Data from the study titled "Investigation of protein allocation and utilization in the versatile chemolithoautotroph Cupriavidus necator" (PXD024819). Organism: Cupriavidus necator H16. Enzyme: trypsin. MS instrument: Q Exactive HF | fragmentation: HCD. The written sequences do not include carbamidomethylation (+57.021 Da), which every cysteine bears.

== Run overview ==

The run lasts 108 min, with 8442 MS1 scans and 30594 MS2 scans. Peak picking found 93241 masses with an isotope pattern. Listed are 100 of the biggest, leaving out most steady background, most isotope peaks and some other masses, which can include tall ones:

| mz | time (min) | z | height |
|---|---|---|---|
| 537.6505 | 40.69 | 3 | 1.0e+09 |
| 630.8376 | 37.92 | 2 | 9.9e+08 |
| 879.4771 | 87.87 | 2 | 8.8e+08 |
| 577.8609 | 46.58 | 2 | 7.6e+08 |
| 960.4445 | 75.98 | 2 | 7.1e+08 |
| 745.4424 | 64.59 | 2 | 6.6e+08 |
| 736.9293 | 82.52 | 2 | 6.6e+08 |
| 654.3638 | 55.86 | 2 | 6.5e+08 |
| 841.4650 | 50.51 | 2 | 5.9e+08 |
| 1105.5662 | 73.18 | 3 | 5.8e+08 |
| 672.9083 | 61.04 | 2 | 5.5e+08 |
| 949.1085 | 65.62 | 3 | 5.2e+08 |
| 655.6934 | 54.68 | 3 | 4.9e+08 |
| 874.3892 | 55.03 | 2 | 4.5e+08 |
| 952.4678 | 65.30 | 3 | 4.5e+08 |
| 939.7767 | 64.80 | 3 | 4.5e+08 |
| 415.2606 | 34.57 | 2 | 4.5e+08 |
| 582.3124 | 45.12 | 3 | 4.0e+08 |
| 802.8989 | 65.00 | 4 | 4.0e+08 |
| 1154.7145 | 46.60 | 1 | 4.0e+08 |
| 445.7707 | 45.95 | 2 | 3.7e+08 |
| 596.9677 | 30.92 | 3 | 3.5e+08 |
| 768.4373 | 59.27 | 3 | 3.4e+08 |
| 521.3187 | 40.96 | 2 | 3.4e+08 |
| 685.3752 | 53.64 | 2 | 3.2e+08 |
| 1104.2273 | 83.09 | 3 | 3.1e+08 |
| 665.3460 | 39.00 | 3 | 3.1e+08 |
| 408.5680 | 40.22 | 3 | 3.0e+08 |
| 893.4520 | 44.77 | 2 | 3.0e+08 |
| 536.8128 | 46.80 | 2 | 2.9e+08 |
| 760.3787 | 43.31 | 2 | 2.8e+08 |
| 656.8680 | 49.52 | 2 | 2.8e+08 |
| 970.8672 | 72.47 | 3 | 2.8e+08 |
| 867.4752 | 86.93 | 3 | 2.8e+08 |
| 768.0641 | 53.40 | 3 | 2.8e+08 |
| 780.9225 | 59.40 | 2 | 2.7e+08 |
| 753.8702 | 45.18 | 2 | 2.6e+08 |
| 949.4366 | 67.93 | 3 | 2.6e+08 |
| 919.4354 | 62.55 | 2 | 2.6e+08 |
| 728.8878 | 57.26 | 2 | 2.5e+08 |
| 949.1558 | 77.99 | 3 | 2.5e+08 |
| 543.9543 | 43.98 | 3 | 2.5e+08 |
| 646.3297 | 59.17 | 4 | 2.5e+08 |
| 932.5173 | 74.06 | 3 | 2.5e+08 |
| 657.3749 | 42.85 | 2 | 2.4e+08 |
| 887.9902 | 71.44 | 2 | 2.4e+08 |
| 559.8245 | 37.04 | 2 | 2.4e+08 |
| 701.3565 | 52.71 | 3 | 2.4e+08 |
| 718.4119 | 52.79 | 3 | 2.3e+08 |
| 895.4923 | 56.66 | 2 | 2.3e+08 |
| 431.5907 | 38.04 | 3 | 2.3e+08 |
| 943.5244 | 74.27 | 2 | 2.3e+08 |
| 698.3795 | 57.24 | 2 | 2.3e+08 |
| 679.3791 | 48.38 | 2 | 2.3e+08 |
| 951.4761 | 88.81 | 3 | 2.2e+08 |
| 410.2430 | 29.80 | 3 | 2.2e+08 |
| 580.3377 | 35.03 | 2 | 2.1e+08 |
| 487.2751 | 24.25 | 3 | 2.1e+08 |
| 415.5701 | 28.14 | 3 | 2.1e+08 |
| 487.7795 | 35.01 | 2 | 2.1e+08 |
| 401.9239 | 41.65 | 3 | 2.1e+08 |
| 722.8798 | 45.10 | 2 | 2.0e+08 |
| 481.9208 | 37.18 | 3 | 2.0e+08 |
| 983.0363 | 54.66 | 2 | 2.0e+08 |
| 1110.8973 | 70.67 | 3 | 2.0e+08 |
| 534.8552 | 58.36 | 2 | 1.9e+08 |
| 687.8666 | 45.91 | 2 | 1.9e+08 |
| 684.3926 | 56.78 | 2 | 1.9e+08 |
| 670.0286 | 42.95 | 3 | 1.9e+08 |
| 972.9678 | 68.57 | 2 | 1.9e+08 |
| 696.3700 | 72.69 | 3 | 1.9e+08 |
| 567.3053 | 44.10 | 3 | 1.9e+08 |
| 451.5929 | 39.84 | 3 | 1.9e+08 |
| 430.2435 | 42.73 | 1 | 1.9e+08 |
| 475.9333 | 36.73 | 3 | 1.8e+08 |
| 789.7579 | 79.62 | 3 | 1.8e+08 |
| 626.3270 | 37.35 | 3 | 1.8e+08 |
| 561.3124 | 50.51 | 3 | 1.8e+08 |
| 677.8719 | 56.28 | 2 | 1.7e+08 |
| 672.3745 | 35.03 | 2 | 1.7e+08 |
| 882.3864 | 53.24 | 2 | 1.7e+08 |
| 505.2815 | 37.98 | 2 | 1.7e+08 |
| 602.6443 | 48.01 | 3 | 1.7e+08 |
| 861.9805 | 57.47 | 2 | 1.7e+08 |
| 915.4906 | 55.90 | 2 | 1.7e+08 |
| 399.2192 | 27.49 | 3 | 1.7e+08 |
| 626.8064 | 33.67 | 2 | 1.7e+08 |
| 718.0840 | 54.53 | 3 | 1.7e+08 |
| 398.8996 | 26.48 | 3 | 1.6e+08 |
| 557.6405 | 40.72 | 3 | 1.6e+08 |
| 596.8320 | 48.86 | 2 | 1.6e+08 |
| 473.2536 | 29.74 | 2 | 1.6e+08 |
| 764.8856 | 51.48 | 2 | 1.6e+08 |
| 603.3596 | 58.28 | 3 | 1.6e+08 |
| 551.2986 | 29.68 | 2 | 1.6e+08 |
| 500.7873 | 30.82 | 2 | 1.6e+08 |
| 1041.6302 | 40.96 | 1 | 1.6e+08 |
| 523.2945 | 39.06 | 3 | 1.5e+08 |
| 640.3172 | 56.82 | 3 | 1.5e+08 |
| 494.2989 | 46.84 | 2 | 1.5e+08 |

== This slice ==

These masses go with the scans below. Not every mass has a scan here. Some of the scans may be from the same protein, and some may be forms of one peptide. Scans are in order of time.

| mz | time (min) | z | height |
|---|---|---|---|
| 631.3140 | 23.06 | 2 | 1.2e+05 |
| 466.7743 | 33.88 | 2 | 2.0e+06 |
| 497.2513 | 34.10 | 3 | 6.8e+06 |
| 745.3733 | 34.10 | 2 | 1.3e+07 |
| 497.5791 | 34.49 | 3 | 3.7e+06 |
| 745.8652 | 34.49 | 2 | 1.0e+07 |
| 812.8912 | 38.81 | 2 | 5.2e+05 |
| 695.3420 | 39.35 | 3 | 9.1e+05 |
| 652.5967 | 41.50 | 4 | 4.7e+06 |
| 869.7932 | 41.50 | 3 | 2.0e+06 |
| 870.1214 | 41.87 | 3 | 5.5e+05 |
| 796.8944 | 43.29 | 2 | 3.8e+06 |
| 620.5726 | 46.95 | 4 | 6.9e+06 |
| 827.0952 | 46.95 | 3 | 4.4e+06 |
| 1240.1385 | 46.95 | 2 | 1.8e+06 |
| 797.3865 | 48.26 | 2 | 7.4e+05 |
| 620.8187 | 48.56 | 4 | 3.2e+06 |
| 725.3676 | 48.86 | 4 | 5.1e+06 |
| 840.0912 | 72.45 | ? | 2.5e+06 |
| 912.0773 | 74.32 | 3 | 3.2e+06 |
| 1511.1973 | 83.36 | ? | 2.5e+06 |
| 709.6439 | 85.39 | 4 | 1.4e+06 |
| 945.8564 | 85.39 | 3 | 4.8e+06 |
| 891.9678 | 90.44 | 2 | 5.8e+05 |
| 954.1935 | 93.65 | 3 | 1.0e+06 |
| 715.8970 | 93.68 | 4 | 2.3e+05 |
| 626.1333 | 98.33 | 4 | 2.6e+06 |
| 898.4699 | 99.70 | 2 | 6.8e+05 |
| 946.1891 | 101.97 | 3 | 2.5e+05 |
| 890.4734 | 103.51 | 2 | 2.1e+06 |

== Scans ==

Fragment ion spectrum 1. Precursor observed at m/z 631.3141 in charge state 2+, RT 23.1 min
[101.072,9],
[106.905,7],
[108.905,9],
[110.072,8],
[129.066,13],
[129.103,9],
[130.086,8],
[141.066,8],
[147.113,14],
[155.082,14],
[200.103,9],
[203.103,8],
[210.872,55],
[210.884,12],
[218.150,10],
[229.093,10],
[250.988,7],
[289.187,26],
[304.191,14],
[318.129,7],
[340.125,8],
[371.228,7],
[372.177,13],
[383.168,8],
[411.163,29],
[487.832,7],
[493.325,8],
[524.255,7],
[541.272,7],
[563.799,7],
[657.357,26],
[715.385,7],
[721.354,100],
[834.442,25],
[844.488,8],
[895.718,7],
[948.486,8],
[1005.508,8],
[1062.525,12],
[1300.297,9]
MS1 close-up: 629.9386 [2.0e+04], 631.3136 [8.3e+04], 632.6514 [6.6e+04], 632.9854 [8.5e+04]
Peak labels:
101.072	a(2)
129.066	b(2)
129.103	y(1)-H2O
130.086	y(1)-NH3
147.113	y(1)
200.103	b(3)
218.150	y(2)
229.093	int(GGN)
289.187	y(3)
371.228	y(4)-NH3
411.163	b(6)-NH3
541.272	b(7)
657.357	y(7)-CH4SO
721.354	y(7)
834.442	y(8)
948.486	y(9)
1005.508	y(10)
1062.525	y(11)
Match: AGAGGNIGM[Oxidation]EVAAK 0.99

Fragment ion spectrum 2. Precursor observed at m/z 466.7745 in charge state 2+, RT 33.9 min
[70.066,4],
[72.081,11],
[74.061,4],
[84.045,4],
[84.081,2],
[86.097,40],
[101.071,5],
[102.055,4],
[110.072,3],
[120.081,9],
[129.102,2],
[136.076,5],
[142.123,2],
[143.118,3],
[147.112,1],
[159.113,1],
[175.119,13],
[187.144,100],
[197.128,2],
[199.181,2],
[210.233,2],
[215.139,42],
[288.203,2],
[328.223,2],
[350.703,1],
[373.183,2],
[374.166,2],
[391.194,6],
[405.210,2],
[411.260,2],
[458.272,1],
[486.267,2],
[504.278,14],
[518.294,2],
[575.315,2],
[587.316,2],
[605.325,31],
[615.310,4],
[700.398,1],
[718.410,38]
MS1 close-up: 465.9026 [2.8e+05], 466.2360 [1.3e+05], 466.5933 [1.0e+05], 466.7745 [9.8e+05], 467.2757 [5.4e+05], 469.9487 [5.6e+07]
Peak labels:
74.061	a(1)
86.097	immonium L/I
175.119	y(1)
187.144	a(2)
197.128	b(2)-H2O
215.139	b(2)
328.223	b(3)
350.703	y(6)-H2O²⁺
373.183	y(3)-H2O
374.166	y(3)-NH3
391.194	y(3)
411.260	b(4)-H2O
486.267	y(4)-H2O
504.278	y(4)
587.316	y(5)-H2O
605.325	y(5)
700.398	y(6)-H2O
718.410	y(6)
Match: TIITITDR 0.99

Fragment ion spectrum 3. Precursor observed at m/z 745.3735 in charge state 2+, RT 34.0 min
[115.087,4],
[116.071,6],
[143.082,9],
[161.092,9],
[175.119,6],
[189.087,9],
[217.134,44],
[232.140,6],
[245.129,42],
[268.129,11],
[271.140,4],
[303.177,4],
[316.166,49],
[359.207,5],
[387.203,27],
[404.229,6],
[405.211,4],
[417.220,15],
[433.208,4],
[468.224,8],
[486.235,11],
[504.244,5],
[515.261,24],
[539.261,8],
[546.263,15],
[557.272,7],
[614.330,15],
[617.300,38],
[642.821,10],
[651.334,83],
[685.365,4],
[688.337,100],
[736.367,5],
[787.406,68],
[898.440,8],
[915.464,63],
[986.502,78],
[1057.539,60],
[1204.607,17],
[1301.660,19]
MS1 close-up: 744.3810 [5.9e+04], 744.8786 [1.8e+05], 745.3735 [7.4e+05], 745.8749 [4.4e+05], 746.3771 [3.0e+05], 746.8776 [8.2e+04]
Peak labels:
115.087	int(AA-CO)
143.082	int(AA)
161.092	a(2)
175.119	y(1)
189.087	b(2)
217.134	int(PF-CO)
232.140	y(2)
245.129	int(PF)
268.129	b(3)-H2O
271.140	int(AAQ)
303.177	y(3)
316.166	int(PFA)
387.203	int(PFAA)
405.211	a(4)
417.220	y(4)
433.208	b(4)
486.235	b(5)-H2O
504.244	b(5)
515.261	int(PFAAQ)
546.263	y(5)
557.272	b(6)-H2O
614.330	int(PFAAQV)
617.300	y(6)
642.821	y(13)-NH3²⁺
651.334	y(13)²⁺
688.337	y(7)
736.367	precursor-H2O²⁺
787.406	y(8)
898.440	y(9)-NH3
915.464	y(9)
986.502	y(10)
1057.539	y(11)
1204.607	y(12)
1301.660	y(13)
Match: STPFAAQVAAENAGR 0.99

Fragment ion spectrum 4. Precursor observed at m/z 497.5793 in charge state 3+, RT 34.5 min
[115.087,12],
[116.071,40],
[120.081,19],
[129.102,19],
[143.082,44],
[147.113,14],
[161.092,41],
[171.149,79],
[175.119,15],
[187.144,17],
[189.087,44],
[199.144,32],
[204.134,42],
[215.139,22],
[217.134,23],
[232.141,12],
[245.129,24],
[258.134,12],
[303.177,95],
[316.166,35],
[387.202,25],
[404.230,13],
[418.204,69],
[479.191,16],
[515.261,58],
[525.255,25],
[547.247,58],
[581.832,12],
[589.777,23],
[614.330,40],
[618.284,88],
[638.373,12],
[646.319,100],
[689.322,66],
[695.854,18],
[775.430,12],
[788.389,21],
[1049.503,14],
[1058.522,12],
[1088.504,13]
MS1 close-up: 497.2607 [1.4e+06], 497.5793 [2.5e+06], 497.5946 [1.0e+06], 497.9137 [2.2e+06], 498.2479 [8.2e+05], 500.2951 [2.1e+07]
Relative to scan 3, the neutral mass is about 0.98 Da heavier. The peaks in common include scan 3's b(2), y(1), y(2) and y(3). Moved by the same mass: scan 3's y(4) to 418.204, y(5) to 547.247, y(6) to 618.284, y(7) to 689.322, y(8) to 788.389.
Peak labels:
115.087	int(AA-CO)
120.081	immonium F
143.082	int(AA)
161.092	a(2)
175.119	y(1)
189.087	b(2)
217.134	int(PF-CO)
232.141	y(2)
245.129	int(PF)
303.177	y(3)
316.166	int(PFA)
387.202	int(PFAA)
418.204	y(4)
515.261	int(PFAAQ)
547.247	y(5)
614.330	int(PFAAQV)
618.284	y(6)
689.322	y(7)
788.389	y(8)
1058.522	y(11)
Match: STPFAAQVAAEN[Deamidated]AGR 0.99

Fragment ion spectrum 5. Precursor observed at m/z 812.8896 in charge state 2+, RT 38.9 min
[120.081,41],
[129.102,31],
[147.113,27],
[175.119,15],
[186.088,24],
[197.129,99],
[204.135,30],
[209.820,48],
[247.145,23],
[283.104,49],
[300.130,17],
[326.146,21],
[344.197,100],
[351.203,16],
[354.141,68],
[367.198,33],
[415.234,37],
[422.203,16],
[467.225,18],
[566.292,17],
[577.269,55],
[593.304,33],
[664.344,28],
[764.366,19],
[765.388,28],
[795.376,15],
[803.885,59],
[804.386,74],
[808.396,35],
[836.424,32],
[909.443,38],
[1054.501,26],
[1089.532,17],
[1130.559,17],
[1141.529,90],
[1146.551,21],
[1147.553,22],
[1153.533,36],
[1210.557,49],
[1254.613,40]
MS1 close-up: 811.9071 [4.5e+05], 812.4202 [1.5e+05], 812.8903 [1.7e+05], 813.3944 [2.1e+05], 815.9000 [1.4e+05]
Peak labels:
120.081	immonium F
129.102	y(1)-H2O
147.113	y(1)
186.088	b(2)
283.104	b(3)-NH3
300.130	b(3)
351.203	y(3)
354.141	b(4)-NH3
467.225	b(5)-NH3
593.304	y(6)
664.344	y(7)
765.388	y(8)
803.885	precursor-H2O²⁺
804.386	precursor-H2O²⁺+i
836.424	y(9)
1054.501	y(10)
1141.529	y(11)
1254.613	y(12)
Match: QGNALSW[Dioxidation]ATAGGQGFK 0.90

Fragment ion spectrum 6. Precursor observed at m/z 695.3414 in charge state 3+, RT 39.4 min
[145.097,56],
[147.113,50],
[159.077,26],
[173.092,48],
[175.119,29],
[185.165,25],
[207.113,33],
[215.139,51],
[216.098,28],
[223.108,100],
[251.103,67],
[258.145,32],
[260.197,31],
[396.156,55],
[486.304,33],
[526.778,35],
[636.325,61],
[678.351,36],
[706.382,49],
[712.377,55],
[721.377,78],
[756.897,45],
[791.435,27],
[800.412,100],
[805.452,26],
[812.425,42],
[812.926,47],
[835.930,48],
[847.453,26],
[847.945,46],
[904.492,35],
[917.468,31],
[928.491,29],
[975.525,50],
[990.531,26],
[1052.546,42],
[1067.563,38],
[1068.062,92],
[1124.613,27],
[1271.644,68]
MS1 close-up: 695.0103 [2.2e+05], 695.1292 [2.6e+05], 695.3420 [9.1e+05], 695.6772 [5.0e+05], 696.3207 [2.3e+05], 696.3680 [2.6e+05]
Peak labels:
147.113	y(1)
159.077	int(AS)
216.098	int(SAG)
223.108	a(2)
251.103	b(2)
260.197	y(2)
396.156	b(3)-H2O
636.325	y(12)²⁺
678.351	y(6)
712.377	y(14)-H2O²⁺
721.377	y(14)²⁺
756.897	y(15)²⁺
791.435	y(7)
800.412	y(16)²⁺
835.930	y(17)²⁺
917.468	y(18)²⁺
928.491	y(8)
1271.644	y(12)
Match: YSYASAGIGGTQHLSAEMLK 0.99

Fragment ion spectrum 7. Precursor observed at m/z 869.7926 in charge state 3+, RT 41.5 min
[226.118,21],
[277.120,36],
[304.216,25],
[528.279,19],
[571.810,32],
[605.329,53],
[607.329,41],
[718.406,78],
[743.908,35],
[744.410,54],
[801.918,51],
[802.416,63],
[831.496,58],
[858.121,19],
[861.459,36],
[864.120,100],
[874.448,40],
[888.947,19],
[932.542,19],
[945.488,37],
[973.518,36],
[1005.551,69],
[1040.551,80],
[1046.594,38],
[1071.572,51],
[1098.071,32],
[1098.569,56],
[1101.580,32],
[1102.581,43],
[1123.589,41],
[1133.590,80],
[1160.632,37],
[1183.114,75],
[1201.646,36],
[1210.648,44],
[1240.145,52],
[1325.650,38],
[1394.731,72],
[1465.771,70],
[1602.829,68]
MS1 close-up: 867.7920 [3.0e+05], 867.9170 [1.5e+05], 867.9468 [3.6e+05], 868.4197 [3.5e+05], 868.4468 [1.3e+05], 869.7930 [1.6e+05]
Peak labels:
226.118	b(2)-NH3
528.279	b(5)
571.810	b(11)²⁺
605.329	y(5)
607.329	b(12)²⁺
718.406	y(6)
801.918	y(14)²⁺
802.416	y(14)²⁺+i
831.496	y(7)
864.120	precursor-NH3³⁺
888.947	b(17)²⁺
932.542	y(8)
945.488	b(18)²⁺
1005.551	b(10)
1040.551	y(19)²⁺
1046.594	y(9)
1098.071	y(20)²⁺
1098.569	y(20)²⁺+i
1133.590	y(21)²⁺
1160.632	y(10)
1183.114	y(22)²⁺
1240.145	y(23)²⁺
1394.731	y(12)
1465.771	y(13)
1602.829	y(14)
Match: KNVADGIAHVHASFNNTIITITDR 0.99

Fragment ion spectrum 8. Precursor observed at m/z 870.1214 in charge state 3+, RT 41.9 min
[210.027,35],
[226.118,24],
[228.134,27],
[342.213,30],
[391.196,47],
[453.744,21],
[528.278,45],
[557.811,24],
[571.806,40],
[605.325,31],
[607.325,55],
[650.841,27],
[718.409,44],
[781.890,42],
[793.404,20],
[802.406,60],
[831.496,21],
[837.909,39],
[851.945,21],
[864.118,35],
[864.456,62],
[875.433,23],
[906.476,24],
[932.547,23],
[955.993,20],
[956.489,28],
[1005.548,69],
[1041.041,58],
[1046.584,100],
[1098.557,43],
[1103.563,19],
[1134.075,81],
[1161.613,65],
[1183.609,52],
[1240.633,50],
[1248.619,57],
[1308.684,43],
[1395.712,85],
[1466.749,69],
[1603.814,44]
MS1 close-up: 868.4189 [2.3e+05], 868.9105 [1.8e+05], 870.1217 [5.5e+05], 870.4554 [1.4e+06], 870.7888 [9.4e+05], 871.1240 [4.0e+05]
Relative to scan 7, this peptide measures about 0.99 Da heavier. Recurring here: scan 7's b(10), b(11)²⁺, b(12)²⁺, y(5), y(6), y(7), y(8) and y(9). Moved by the same mass, divided by the ion's charge: scan 7's y(10) to 1161.613, y(12) to 1395.712, y(13) to 1466.749, y(14) to 1603.814, y(14)²⁺ to 802.406.
Peak labels:
226.118	b(2)-NH3
342.213	b(3)
391.196	y(3)
453.744	b(9)²⁺
528.278	b(5)
571.806	b(11)²⁺
605.325	y(5)
607.325	b(12)²⁺
650.841	b(13)²⁺
718.409	y(6)
781.890	b(15)²⁺
793.404	y(14)-H2O²⁺
802.406	y(14)²⁺
831.496	y(7)
851.945	y(15)²⁺
864.118	precursor-H2O³⁺
864.456	precursor-NH3³⁺
906.476	b(9)
932.547	y(8)
955.993	y(17)²⁺
956.489	y(17)²⁺+i
1005.548	b(10)
1041.041	y(19)²⁺
1046.584	y(9)
1098.557	y(20)²⁺
1134.075	y(21)²⁺
1161.613	y(10)
1183.609	y(22)²⁺
1240.633	y(23)²⁺
1308.684	y(11)
1395.712	y(12)
1466.749	y(13)
1603.814	y(14)
Match: KNVADGIAHVHASFN[Deamidated]NTIITITDR 0.99

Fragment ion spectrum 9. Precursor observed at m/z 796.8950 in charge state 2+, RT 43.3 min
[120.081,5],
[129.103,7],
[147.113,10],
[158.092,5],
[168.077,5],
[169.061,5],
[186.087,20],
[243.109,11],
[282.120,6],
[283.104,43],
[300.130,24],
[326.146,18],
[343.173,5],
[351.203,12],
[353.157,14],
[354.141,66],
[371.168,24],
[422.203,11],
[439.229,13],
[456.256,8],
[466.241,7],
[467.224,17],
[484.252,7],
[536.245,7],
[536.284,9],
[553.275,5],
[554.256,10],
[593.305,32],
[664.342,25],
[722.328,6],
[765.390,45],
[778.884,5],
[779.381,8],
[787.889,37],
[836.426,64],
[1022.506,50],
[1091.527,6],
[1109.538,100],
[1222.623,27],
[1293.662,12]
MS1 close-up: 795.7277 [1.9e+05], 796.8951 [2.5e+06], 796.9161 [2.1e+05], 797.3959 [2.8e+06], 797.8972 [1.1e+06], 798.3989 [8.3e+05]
Against scan 5, this peptide measures about 31.99 Da lighter. Shared peaks include that scan's b(2), b(3), y(1), y(3), y(6), y(7), y(8) and y(9). Shifted by that mass: scan 5's y(10) to 1022.506, y(11) to 1109.538, y(12) to 1222.623.
Peak labels:
120.081	immonium F
129.103	y(1)-H2O
147.113	y(1)
158.092	a(2)
168.077	b(2)-H2O
169.061	b(2)-NH3
186.087	b(2)
243.109	int(GNA)
282.120	b(3)-H2O
283.104	b(3)-NH3
300.130	b(3)
343.173	a(4)
351.203	y(3)
353.157	b(4)-H2O
354.141	b(4)-NH3
371.168	b(4)
456.256	a(5)
466.241	b(5)-H2O
467.224	b(5)-NH3
484.252	b(5)
536.284	y(5)
553.275	b(6)-H2O
554.256	b(6)-NH3
593.305	y(6)
664.342	y(7)
765.390	y(8)
787.889	precursor-H2O²⁺
836.426	y(9)
1022.506	y(10)
1091.527	y(11)-H2O
1109.538	y(11)
1222.623	y(12)
1293.662	y(13)
Match: QGNALSWATAGGQGFK 0.99

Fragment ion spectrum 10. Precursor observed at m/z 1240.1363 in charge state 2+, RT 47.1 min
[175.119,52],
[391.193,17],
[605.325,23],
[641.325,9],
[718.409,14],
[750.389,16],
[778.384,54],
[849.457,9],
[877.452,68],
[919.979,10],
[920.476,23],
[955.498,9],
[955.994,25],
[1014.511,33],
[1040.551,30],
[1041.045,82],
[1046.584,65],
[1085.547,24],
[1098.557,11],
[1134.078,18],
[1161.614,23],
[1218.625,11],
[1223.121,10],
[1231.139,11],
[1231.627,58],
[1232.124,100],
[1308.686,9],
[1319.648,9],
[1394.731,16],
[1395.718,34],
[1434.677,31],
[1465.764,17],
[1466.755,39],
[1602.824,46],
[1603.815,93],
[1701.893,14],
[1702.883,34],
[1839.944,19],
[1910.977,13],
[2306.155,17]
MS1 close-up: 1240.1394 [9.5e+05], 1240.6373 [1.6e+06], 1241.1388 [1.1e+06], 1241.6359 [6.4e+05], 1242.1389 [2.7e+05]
Relative to scan 7, the neutral mass is about 128.10 Da lighter. Recurring here: that scan's y(5), y(6), y(9), y(12), y(13), y(14) and y(19)²⁺. Moved by the same mass: scan 7's b(10) to 877.452 (b(9) here).
Peak labels:
175.119	y(1)
391.193	y(3)
605.325	y(5)
641.325	b(7)
718.409	y(6)
750.389	a(8)
778.384	b(8)
849.457	a(9)
877.452	b(9)
919.979	y(16)²⁺
955.498	y(17)²⁺
1014.511	b(10)
1040.551	y(19)²⁺
1046.584	y(9)
1085.547	b(11)
1231.139	precursor-H2O²⁺
1231.627	precursor-NH3²⁺
1232.124	precursor-NH3²⁺+i
1319.648	b(13)
1394.731	y(12)
1465.764	y(13)
1602.824	y(14)
1701.893	y(15)
Match: NVADGIAHVHASFNNTIITITDR 0.99

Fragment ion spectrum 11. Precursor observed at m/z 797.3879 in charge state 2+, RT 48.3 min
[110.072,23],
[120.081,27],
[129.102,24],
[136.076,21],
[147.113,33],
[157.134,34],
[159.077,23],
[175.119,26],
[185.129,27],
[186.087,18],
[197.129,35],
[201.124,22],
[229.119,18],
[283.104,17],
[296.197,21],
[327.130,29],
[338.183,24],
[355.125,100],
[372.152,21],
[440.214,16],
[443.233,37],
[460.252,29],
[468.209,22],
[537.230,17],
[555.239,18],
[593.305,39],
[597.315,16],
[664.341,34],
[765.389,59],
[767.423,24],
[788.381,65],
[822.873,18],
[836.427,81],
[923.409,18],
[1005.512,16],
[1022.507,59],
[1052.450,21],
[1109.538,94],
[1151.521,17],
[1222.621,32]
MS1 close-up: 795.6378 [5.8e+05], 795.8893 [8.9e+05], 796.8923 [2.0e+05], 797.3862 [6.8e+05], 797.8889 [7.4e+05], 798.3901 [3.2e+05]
Compared with scan 9, this peptide measures about 0.99 Da heavier. Shared peaks include scan 9's y(1), y(6), y(7), y(8), y(9), y(10), y(11) and y(12). Shifted by that mass: that scan's b(4) to 372.152.
Peak labels:
120.081	immonium F
129.102	y(1)-H2O
147.113	y(1)
157.134	int(AL-CO)
185.129	int(AL)
186.087	b(2)
201.124	int(LS)
283.104	b(3)-H2O
355.125	b(4)-NH3
372.152	b(4)
468.209	b(5)-NH3
555.239	b(6)-NH3
593.305	y(6)
664.341	y(7)
765.389	y(8)
788.381	precursor-H2O²⁺
836.427	y(9)
1022.507	y(10)
1109.538	y(11)
1222.621	y(12)
Match: QGN[Deamidated]ALSWATAGGQGFK 0.95

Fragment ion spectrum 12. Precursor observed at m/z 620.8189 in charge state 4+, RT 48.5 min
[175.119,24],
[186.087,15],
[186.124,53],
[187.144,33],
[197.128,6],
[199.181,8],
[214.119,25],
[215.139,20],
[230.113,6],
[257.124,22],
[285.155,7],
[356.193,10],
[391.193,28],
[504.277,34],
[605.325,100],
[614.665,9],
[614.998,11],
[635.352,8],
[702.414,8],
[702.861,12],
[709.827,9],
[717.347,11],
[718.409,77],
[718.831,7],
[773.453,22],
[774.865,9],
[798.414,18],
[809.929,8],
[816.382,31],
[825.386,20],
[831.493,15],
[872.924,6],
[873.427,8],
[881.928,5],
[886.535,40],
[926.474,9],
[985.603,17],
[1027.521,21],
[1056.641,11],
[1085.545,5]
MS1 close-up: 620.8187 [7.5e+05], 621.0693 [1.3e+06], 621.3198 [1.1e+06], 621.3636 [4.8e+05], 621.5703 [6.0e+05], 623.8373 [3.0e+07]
Against scan 10, the neutral mass is about 0.99 Da heavier. Shared peaks include that scan's b(11), y(1), y(3), y(5) and y(6).
Peak labels:
175.119	y(1)
186.124	a(2)
187.144	int(TI-CO)
197.128	int(TI-H2O)
214.119	b(2)
215.139	int(TI)
285.155	b(3)
391.193	y(3)
504.277	y(4)
605.325	y(5)
717.347	b(14)²⁺
718.409	y(6)
774.865	b(15)²⁺
816.382	b(16)-H2O²⁺
825.386	b(16)²⁺
831.493	y(7)
872.924	b(17)-H2O²⁺
873.427	b(17)-H2O²⁺+i
881.928	b(17)²⁺
1085.545	b(11)
Match: NVADGIAHVHASFNN[Deamidated]TIITITDR 0.75; alternatively NVADGIAHVHASFN[Deamidated]NTIITITDR 0.20
The site of the modification is ambiguous.

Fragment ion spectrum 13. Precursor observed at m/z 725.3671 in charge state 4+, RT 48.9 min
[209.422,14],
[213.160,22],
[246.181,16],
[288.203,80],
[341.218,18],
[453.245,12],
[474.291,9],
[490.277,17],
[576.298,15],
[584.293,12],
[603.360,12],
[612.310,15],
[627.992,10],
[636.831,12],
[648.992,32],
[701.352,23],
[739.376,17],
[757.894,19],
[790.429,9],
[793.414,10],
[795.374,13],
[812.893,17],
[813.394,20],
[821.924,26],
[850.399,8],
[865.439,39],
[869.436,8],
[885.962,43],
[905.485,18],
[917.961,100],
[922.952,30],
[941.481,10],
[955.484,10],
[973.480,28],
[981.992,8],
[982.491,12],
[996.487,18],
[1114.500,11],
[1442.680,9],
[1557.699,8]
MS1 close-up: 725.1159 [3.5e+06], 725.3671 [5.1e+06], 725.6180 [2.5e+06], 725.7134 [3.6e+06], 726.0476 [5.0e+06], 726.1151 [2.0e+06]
Peak labels:
288.203	y(2)
453.245	b(9)²⁺
490.277	b(5)
584.293	b(11)²⁺
603.360	b(6)
636.831	y(11)²⁺
701.352	y(12)²⁺
739.376	b(15)-H2O²⁺
757.894	y(13)²⁺
793.414	y(14)²⁺
821.924	y(15)²⁺
865.439	y(16)²⁺
905.485	b(9)
922.952	y(17)²⁺
996.487	y(18)²⁺
Match: PAALHISSQFDSGAIEVEALDRADDIR with an M+2 precursor 0.90

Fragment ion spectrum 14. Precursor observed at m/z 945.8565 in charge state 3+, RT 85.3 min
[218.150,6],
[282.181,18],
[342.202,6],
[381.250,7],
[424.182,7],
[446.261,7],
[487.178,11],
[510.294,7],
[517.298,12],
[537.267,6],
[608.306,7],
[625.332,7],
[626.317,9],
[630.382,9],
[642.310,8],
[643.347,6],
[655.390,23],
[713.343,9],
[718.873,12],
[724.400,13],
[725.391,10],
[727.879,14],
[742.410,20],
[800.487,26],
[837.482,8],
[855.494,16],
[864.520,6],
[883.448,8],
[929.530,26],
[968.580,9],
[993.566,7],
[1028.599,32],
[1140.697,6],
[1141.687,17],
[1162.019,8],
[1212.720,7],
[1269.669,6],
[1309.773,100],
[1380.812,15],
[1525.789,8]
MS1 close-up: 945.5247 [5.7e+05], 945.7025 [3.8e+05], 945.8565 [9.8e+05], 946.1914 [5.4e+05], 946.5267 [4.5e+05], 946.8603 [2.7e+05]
Peak labels:
218.150	y(2)
282.181	int(PAI)
342.202	int(LID)
381.250	int(PAIV)
446.261	y(4)
510.294	int(PAIVE)
517.298	y(5)
625.332	b(7)-H2O
626.317	b(7)-NH3
630.382	y(6)
643.347	b(7)
655.390	y(13)²⁺
724.400	b(8)-H2O
742.410	b(8)
800.487	y(8)
837.482	b(9)-H2O
855.494	b(9)
929.530	y(9)
968.580	b(10)
1028.599	y(10)
1141.687	y(11)
1212.720	y(12)
1269.669	b(13)
1309.773	y(13)
1380.812	y(14)
1525.789	b(16)
Match: QGTATLAVLIDADNAAPAIVEGLLAEVAK with an M+1 precursor 0.99

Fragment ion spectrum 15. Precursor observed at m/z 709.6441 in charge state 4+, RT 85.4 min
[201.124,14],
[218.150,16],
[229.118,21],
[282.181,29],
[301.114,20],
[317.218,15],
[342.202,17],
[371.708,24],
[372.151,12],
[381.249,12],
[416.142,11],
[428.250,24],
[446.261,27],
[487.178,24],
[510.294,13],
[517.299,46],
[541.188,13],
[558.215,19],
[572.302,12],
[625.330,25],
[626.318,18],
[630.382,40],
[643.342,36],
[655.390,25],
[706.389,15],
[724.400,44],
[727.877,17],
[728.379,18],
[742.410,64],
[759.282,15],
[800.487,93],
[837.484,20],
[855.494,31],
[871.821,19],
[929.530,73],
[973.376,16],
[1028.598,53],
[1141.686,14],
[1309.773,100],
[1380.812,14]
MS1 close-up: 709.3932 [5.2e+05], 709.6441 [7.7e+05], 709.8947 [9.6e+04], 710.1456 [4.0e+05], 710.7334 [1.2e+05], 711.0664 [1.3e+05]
Peak labels:
201.124	y(2)-NH3
218.150	y(2)
229.118	int(ID)
282.181	int(PAI)
301.114	int(ADN)
317.218	y(3)
342.202	int(LID)
372.151	int(ADNA)
381.249	int(PAIV)
416.142	int(DADN)
428.250	y(4)-H2O
446.261	y(4)
510.294	int(PAIVE)
517.299	y(5)
572.302	b(6)
625.330	b(7)-H2O
626.318	b(7)-NH3
630.382	y(6)
643.342	b(7)
655.390	y(13)²⁺
724.400	b(8)-H2O
742.410	b(8)
800.487	y(8)
837.484	b(9)-H2O
855.494	b(9)
929.530	y(9)
1028.598	y(10)
1141.686	y(11)
1309.773	y(13)
1380.812	y(14)
Match: QGTATLAVLIDADNAAPAIVEGLLAEVAK with an M+1 precursor 0.99

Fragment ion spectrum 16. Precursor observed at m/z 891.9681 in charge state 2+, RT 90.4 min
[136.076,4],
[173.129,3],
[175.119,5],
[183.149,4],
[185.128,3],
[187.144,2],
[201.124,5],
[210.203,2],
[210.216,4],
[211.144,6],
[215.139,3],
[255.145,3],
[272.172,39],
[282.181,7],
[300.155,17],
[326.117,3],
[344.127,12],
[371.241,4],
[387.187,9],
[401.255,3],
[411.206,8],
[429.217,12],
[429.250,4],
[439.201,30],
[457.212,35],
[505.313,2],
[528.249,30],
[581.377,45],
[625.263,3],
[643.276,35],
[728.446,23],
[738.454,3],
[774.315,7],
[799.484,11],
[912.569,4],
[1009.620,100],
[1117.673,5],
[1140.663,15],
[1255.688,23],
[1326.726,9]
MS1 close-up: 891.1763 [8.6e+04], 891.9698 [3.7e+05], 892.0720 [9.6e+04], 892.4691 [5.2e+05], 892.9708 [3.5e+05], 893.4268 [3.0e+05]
Peak labels: nothing assigned
Match: unknown

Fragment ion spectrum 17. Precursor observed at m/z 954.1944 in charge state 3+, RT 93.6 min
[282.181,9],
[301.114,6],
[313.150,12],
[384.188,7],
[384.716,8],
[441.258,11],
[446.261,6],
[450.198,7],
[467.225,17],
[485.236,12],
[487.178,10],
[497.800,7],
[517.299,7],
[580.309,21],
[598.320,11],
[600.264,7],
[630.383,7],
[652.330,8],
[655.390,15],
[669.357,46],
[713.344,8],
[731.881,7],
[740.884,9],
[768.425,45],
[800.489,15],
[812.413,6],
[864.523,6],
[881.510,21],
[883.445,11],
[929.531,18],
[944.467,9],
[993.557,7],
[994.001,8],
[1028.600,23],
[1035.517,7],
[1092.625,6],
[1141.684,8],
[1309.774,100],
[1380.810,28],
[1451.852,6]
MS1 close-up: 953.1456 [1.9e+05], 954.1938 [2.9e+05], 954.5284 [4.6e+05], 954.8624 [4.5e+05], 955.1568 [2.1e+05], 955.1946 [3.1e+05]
Peak labels:
282.181	int(PAI)
301.114	int(ADN)
313.150	b(3)
384.188	b(4)
446.261	y(4)
467.225	b(5)-H2O
485.236	b(5)
517.299	y(5)
580.309	b(6)-H2O
598.320	b(6)
630.383	y(6)
652.330	b(7)-NH3
655.390	y(13)²⁺
669.357	b(7)
768.425	b(8)
800.489	y(8)
881.510	b(9)
929.531	y(9)
1028.600	y(10)
1141.684	y(11)
1309.774	y(13)
1380.810	y(14)
1451.852	y(15)
Match: [Delta:H(2)C(2)]-QGTATLAVLIDADNAAPAIVEGLLAEVAK 0.90

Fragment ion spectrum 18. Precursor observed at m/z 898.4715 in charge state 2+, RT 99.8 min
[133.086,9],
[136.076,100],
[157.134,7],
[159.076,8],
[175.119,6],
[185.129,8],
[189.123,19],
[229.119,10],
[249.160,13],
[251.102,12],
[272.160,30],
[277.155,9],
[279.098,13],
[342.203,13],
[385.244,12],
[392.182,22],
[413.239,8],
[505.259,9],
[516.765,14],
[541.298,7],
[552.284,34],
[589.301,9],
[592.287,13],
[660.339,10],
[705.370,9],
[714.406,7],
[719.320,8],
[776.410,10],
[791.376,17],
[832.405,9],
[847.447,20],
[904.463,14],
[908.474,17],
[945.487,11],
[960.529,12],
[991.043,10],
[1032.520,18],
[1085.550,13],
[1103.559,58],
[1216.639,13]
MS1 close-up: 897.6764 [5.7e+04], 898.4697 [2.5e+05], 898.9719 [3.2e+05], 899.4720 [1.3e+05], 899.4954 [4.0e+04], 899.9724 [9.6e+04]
Peak labels:
136.076	immonium Y
157.134	int(AL-CO)
159.076	b(2)
185.129	int(AL)
189.123	y(2)
229.119	int(LD)
249.160	int(YL-CO)
251.102	int(DY-CO)
272.160	b(3)
277.155	int(YL)
279.098	int(DY)
342.203	int(ILD)
385.244	b(4)
392.182	int(LDY)
413.239	int(AILD)
589.301	b(6)
660.339	b(7)
791.376	b(8)
904.463	b(9)
1032.520	b(10)
1085.550	b(11)-H2O
1103.559	b(11)
1216.639	b(12)
Match: SALLGM[Oxidation]AMLQAILDYLG 0.99

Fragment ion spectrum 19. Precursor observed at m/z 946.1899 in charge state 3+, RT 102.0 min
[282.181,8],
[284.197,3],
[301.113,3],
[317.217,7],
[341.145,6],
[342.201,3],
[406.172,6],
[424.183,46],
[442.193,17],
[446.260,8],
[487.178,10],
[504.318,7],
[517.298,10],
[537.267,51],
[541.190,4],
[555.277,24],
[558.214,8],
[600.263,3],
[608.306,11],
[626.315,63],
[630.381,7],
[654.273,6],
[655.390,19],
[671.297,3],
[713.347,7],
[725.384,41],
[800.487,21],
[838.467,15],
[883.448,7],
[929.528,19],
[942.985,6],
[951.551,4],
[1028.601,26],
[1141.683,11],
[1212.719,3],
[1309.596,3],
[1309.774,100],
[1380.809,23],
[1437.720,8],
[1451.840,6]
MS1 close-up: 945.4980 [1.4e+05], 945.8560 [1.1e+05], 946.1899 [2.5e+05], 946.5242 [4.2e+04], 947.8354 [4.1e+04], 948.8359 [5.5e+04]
Peak labels:
282.181	int(PAI)
284.197	int(LAV)
301.113	int(ADN)
317.217	y(3)
341.145	b(4)-NH3
342.201	int(LID)
442.193	b(5)-NH3
446.260	y(4)
517.298	y(5)
555.277	b(6)-NH3
626.315	b(7)-NH3
630.381	y(6)
655.390	y(13)²⁺
725.384	b(8)-NH3
800.487	y(8)
838.467	b(9)-NH3
929.528	y(9)
951.551	b(10)-NH3
1028.601	y(10)
1141.683	y(11)
1212.719	y(12)
1309.774	y(13)
1380.809	y(14)
1437.720	b(15)-NH3
1451.840	y(15)
Match: QGTATLAVLIDADNAAPAIVEGLLAEVAK with an M+2 precursor 0.85

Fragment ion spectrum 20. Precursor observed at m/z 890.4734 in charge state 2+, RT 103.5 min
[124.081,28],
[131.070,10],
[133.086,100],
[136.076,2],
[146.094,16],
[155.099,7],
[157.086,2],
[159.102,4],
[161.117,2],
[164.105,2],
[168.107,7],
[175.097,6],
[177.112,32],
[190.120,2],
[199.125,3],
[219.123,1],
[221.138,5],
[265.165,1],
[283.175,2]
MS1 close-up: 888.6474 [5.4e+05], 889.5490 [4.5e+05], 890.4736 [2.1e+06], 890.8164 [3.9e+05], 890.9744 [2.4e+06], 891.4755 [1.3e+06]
Peak labels:
136.076	immonium Y
Match: SALLGMAMLQAILDYLG 0.60

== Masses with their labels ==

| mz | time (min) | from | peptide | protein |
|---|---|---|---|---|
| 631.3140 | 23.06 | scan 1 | AGAGGNIGM[Oxidation]EVAAK | Probable extra-cytoplasmic solute receptor (Q0K186) |
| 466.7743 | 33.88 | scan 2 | TIITITDR | rpsK |
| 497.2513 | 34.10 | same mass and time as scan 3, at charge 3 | STPFAAQVAAENAGR | rpsK |
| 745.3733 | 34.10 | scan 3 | STPFAAQVAAENAGR | rpsK |
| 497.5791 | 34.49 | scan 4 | STPFAAQVAAEN[Deamidated]AGR | rpsK |
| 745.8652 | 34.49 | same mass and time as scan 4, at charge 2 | STPFAAQVAAEN[Deamidated]AGR | rpsK |
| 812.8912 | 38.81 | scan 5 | QGNALSW[Dioxidation]ATAGGQGFK | rpsK |
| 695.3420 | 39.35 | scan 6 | YSYASAGIGGTQHLSAEMLK | Probable extra-cytoplasmic solute receptor (Q0K186) |
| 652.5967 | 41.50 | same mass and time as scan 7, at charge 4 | KNVADGIAHVHASFNNTIITITDR | rpsK |
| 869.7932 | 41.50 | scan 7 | KNVADGIAHVHASFNNTIITITDR | rpsK |
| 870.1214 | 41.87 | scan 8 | KNVADGIAHVHASFN[Deamidated]NTIITITDR | rpsK |
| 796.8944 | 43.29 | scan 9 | QGNALSWATAGGQGFK | rpsK |
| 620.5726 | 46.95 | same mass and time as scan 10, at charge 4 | NVADGIAHVHASFNNTIITITDR | rpsK |
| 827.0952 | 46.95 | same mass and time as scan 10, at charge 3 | NVADGIAHVHASFNNTIITITDR | rpsK |
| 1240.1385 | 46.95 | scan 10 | NVADGIAHVHASFNNTIITITDR | rpsK |
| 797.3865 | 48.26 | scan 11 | QGN[Deamidated]ALSWATAGGQGFK | rpsK |
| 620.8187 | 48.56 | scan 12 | NVADGIAHVHASFNN[Deamidated]TIITITDR (site uncertain) | rpsK |
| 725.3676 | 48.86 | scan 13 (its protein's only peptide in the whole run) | PAALHISSQFDSGAIEVEALDRADDIR with an M+2 precursor | Zinc-carboxypeptidase (Q0KCM3) (rests on one peptide) |
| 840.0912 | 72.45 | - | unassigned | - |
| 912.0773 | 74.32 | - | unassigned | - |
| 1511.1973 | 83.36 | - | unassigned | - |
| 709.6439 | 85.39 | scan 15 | QGTATLAVLIDADNAAPAIVEGLLAEVAK with an M+1 precursor | NYN domain-containing protein (Q0K5W6) |
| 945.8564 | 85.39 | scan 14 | QGTATLAVLIDADNAAPAIVEGLLAEVAK with an M+1 precursor | NYN domain-containing protein (Q0K5W6) |
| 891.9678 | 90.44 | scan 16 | unassigned | - |
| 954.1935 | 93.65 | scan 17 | [Delta:H(2)C(2)]-QGTATLAVLIDADNAAPAIVEGLLAEVAK | NYN domain-containing protein (Q0K5W6) |
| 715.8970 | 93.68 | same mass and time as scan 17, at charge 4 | [Delta:H(2)C(2)]-QGTATLAVLIDADNAAPAIVEGLLAEVAK | NYN domain-containing protein (Q0K5W6) |
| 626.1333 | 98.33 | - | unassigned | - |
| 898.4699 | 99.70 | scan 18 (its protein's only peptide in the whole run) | SALLGM[Oxidation]AMLQAILDYLG | Zinc-carboxypeptidase (Q0KCM3) (rests on one peptide) |
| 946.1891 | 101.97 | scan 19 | QGTATLAVLIDADNAAPAIVEGLLAEVAK with an M+2 precursor | NYN domain-containing protein (Q0K5W6) |
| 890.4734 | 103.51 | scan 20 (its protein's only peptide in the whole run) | SALLGMAMLQAILDYLG (uncertain) | Zinc-carboxypeptidase (Q0KCM3), if the peptide is right (rests on one peptide) |

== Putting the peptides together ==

- Scans 1 and 6: 2 peptides of Probable extra-cytoplasmic solute receptor (H16_B1450, Q0K186). These scans cover residues 65-78 and 149-168 of its 319 residues.
- Scans 2, 3, 4, 5, 7, 8, 9, 10, 11 and 12: 5 peptides of Small ribosomal subunit protein uS11 (rpsK, Q0K643). These scans cover residues 17-56 and 61-75 of its 132 residues.
- Scans 13 and 18: 2 peptides of Zinc-carboxypeptidase (H16_A1107, Q0KCM3). These scans cover residues 2-28 and 364-380 of its 380 residues. Scan 20 may belong here too.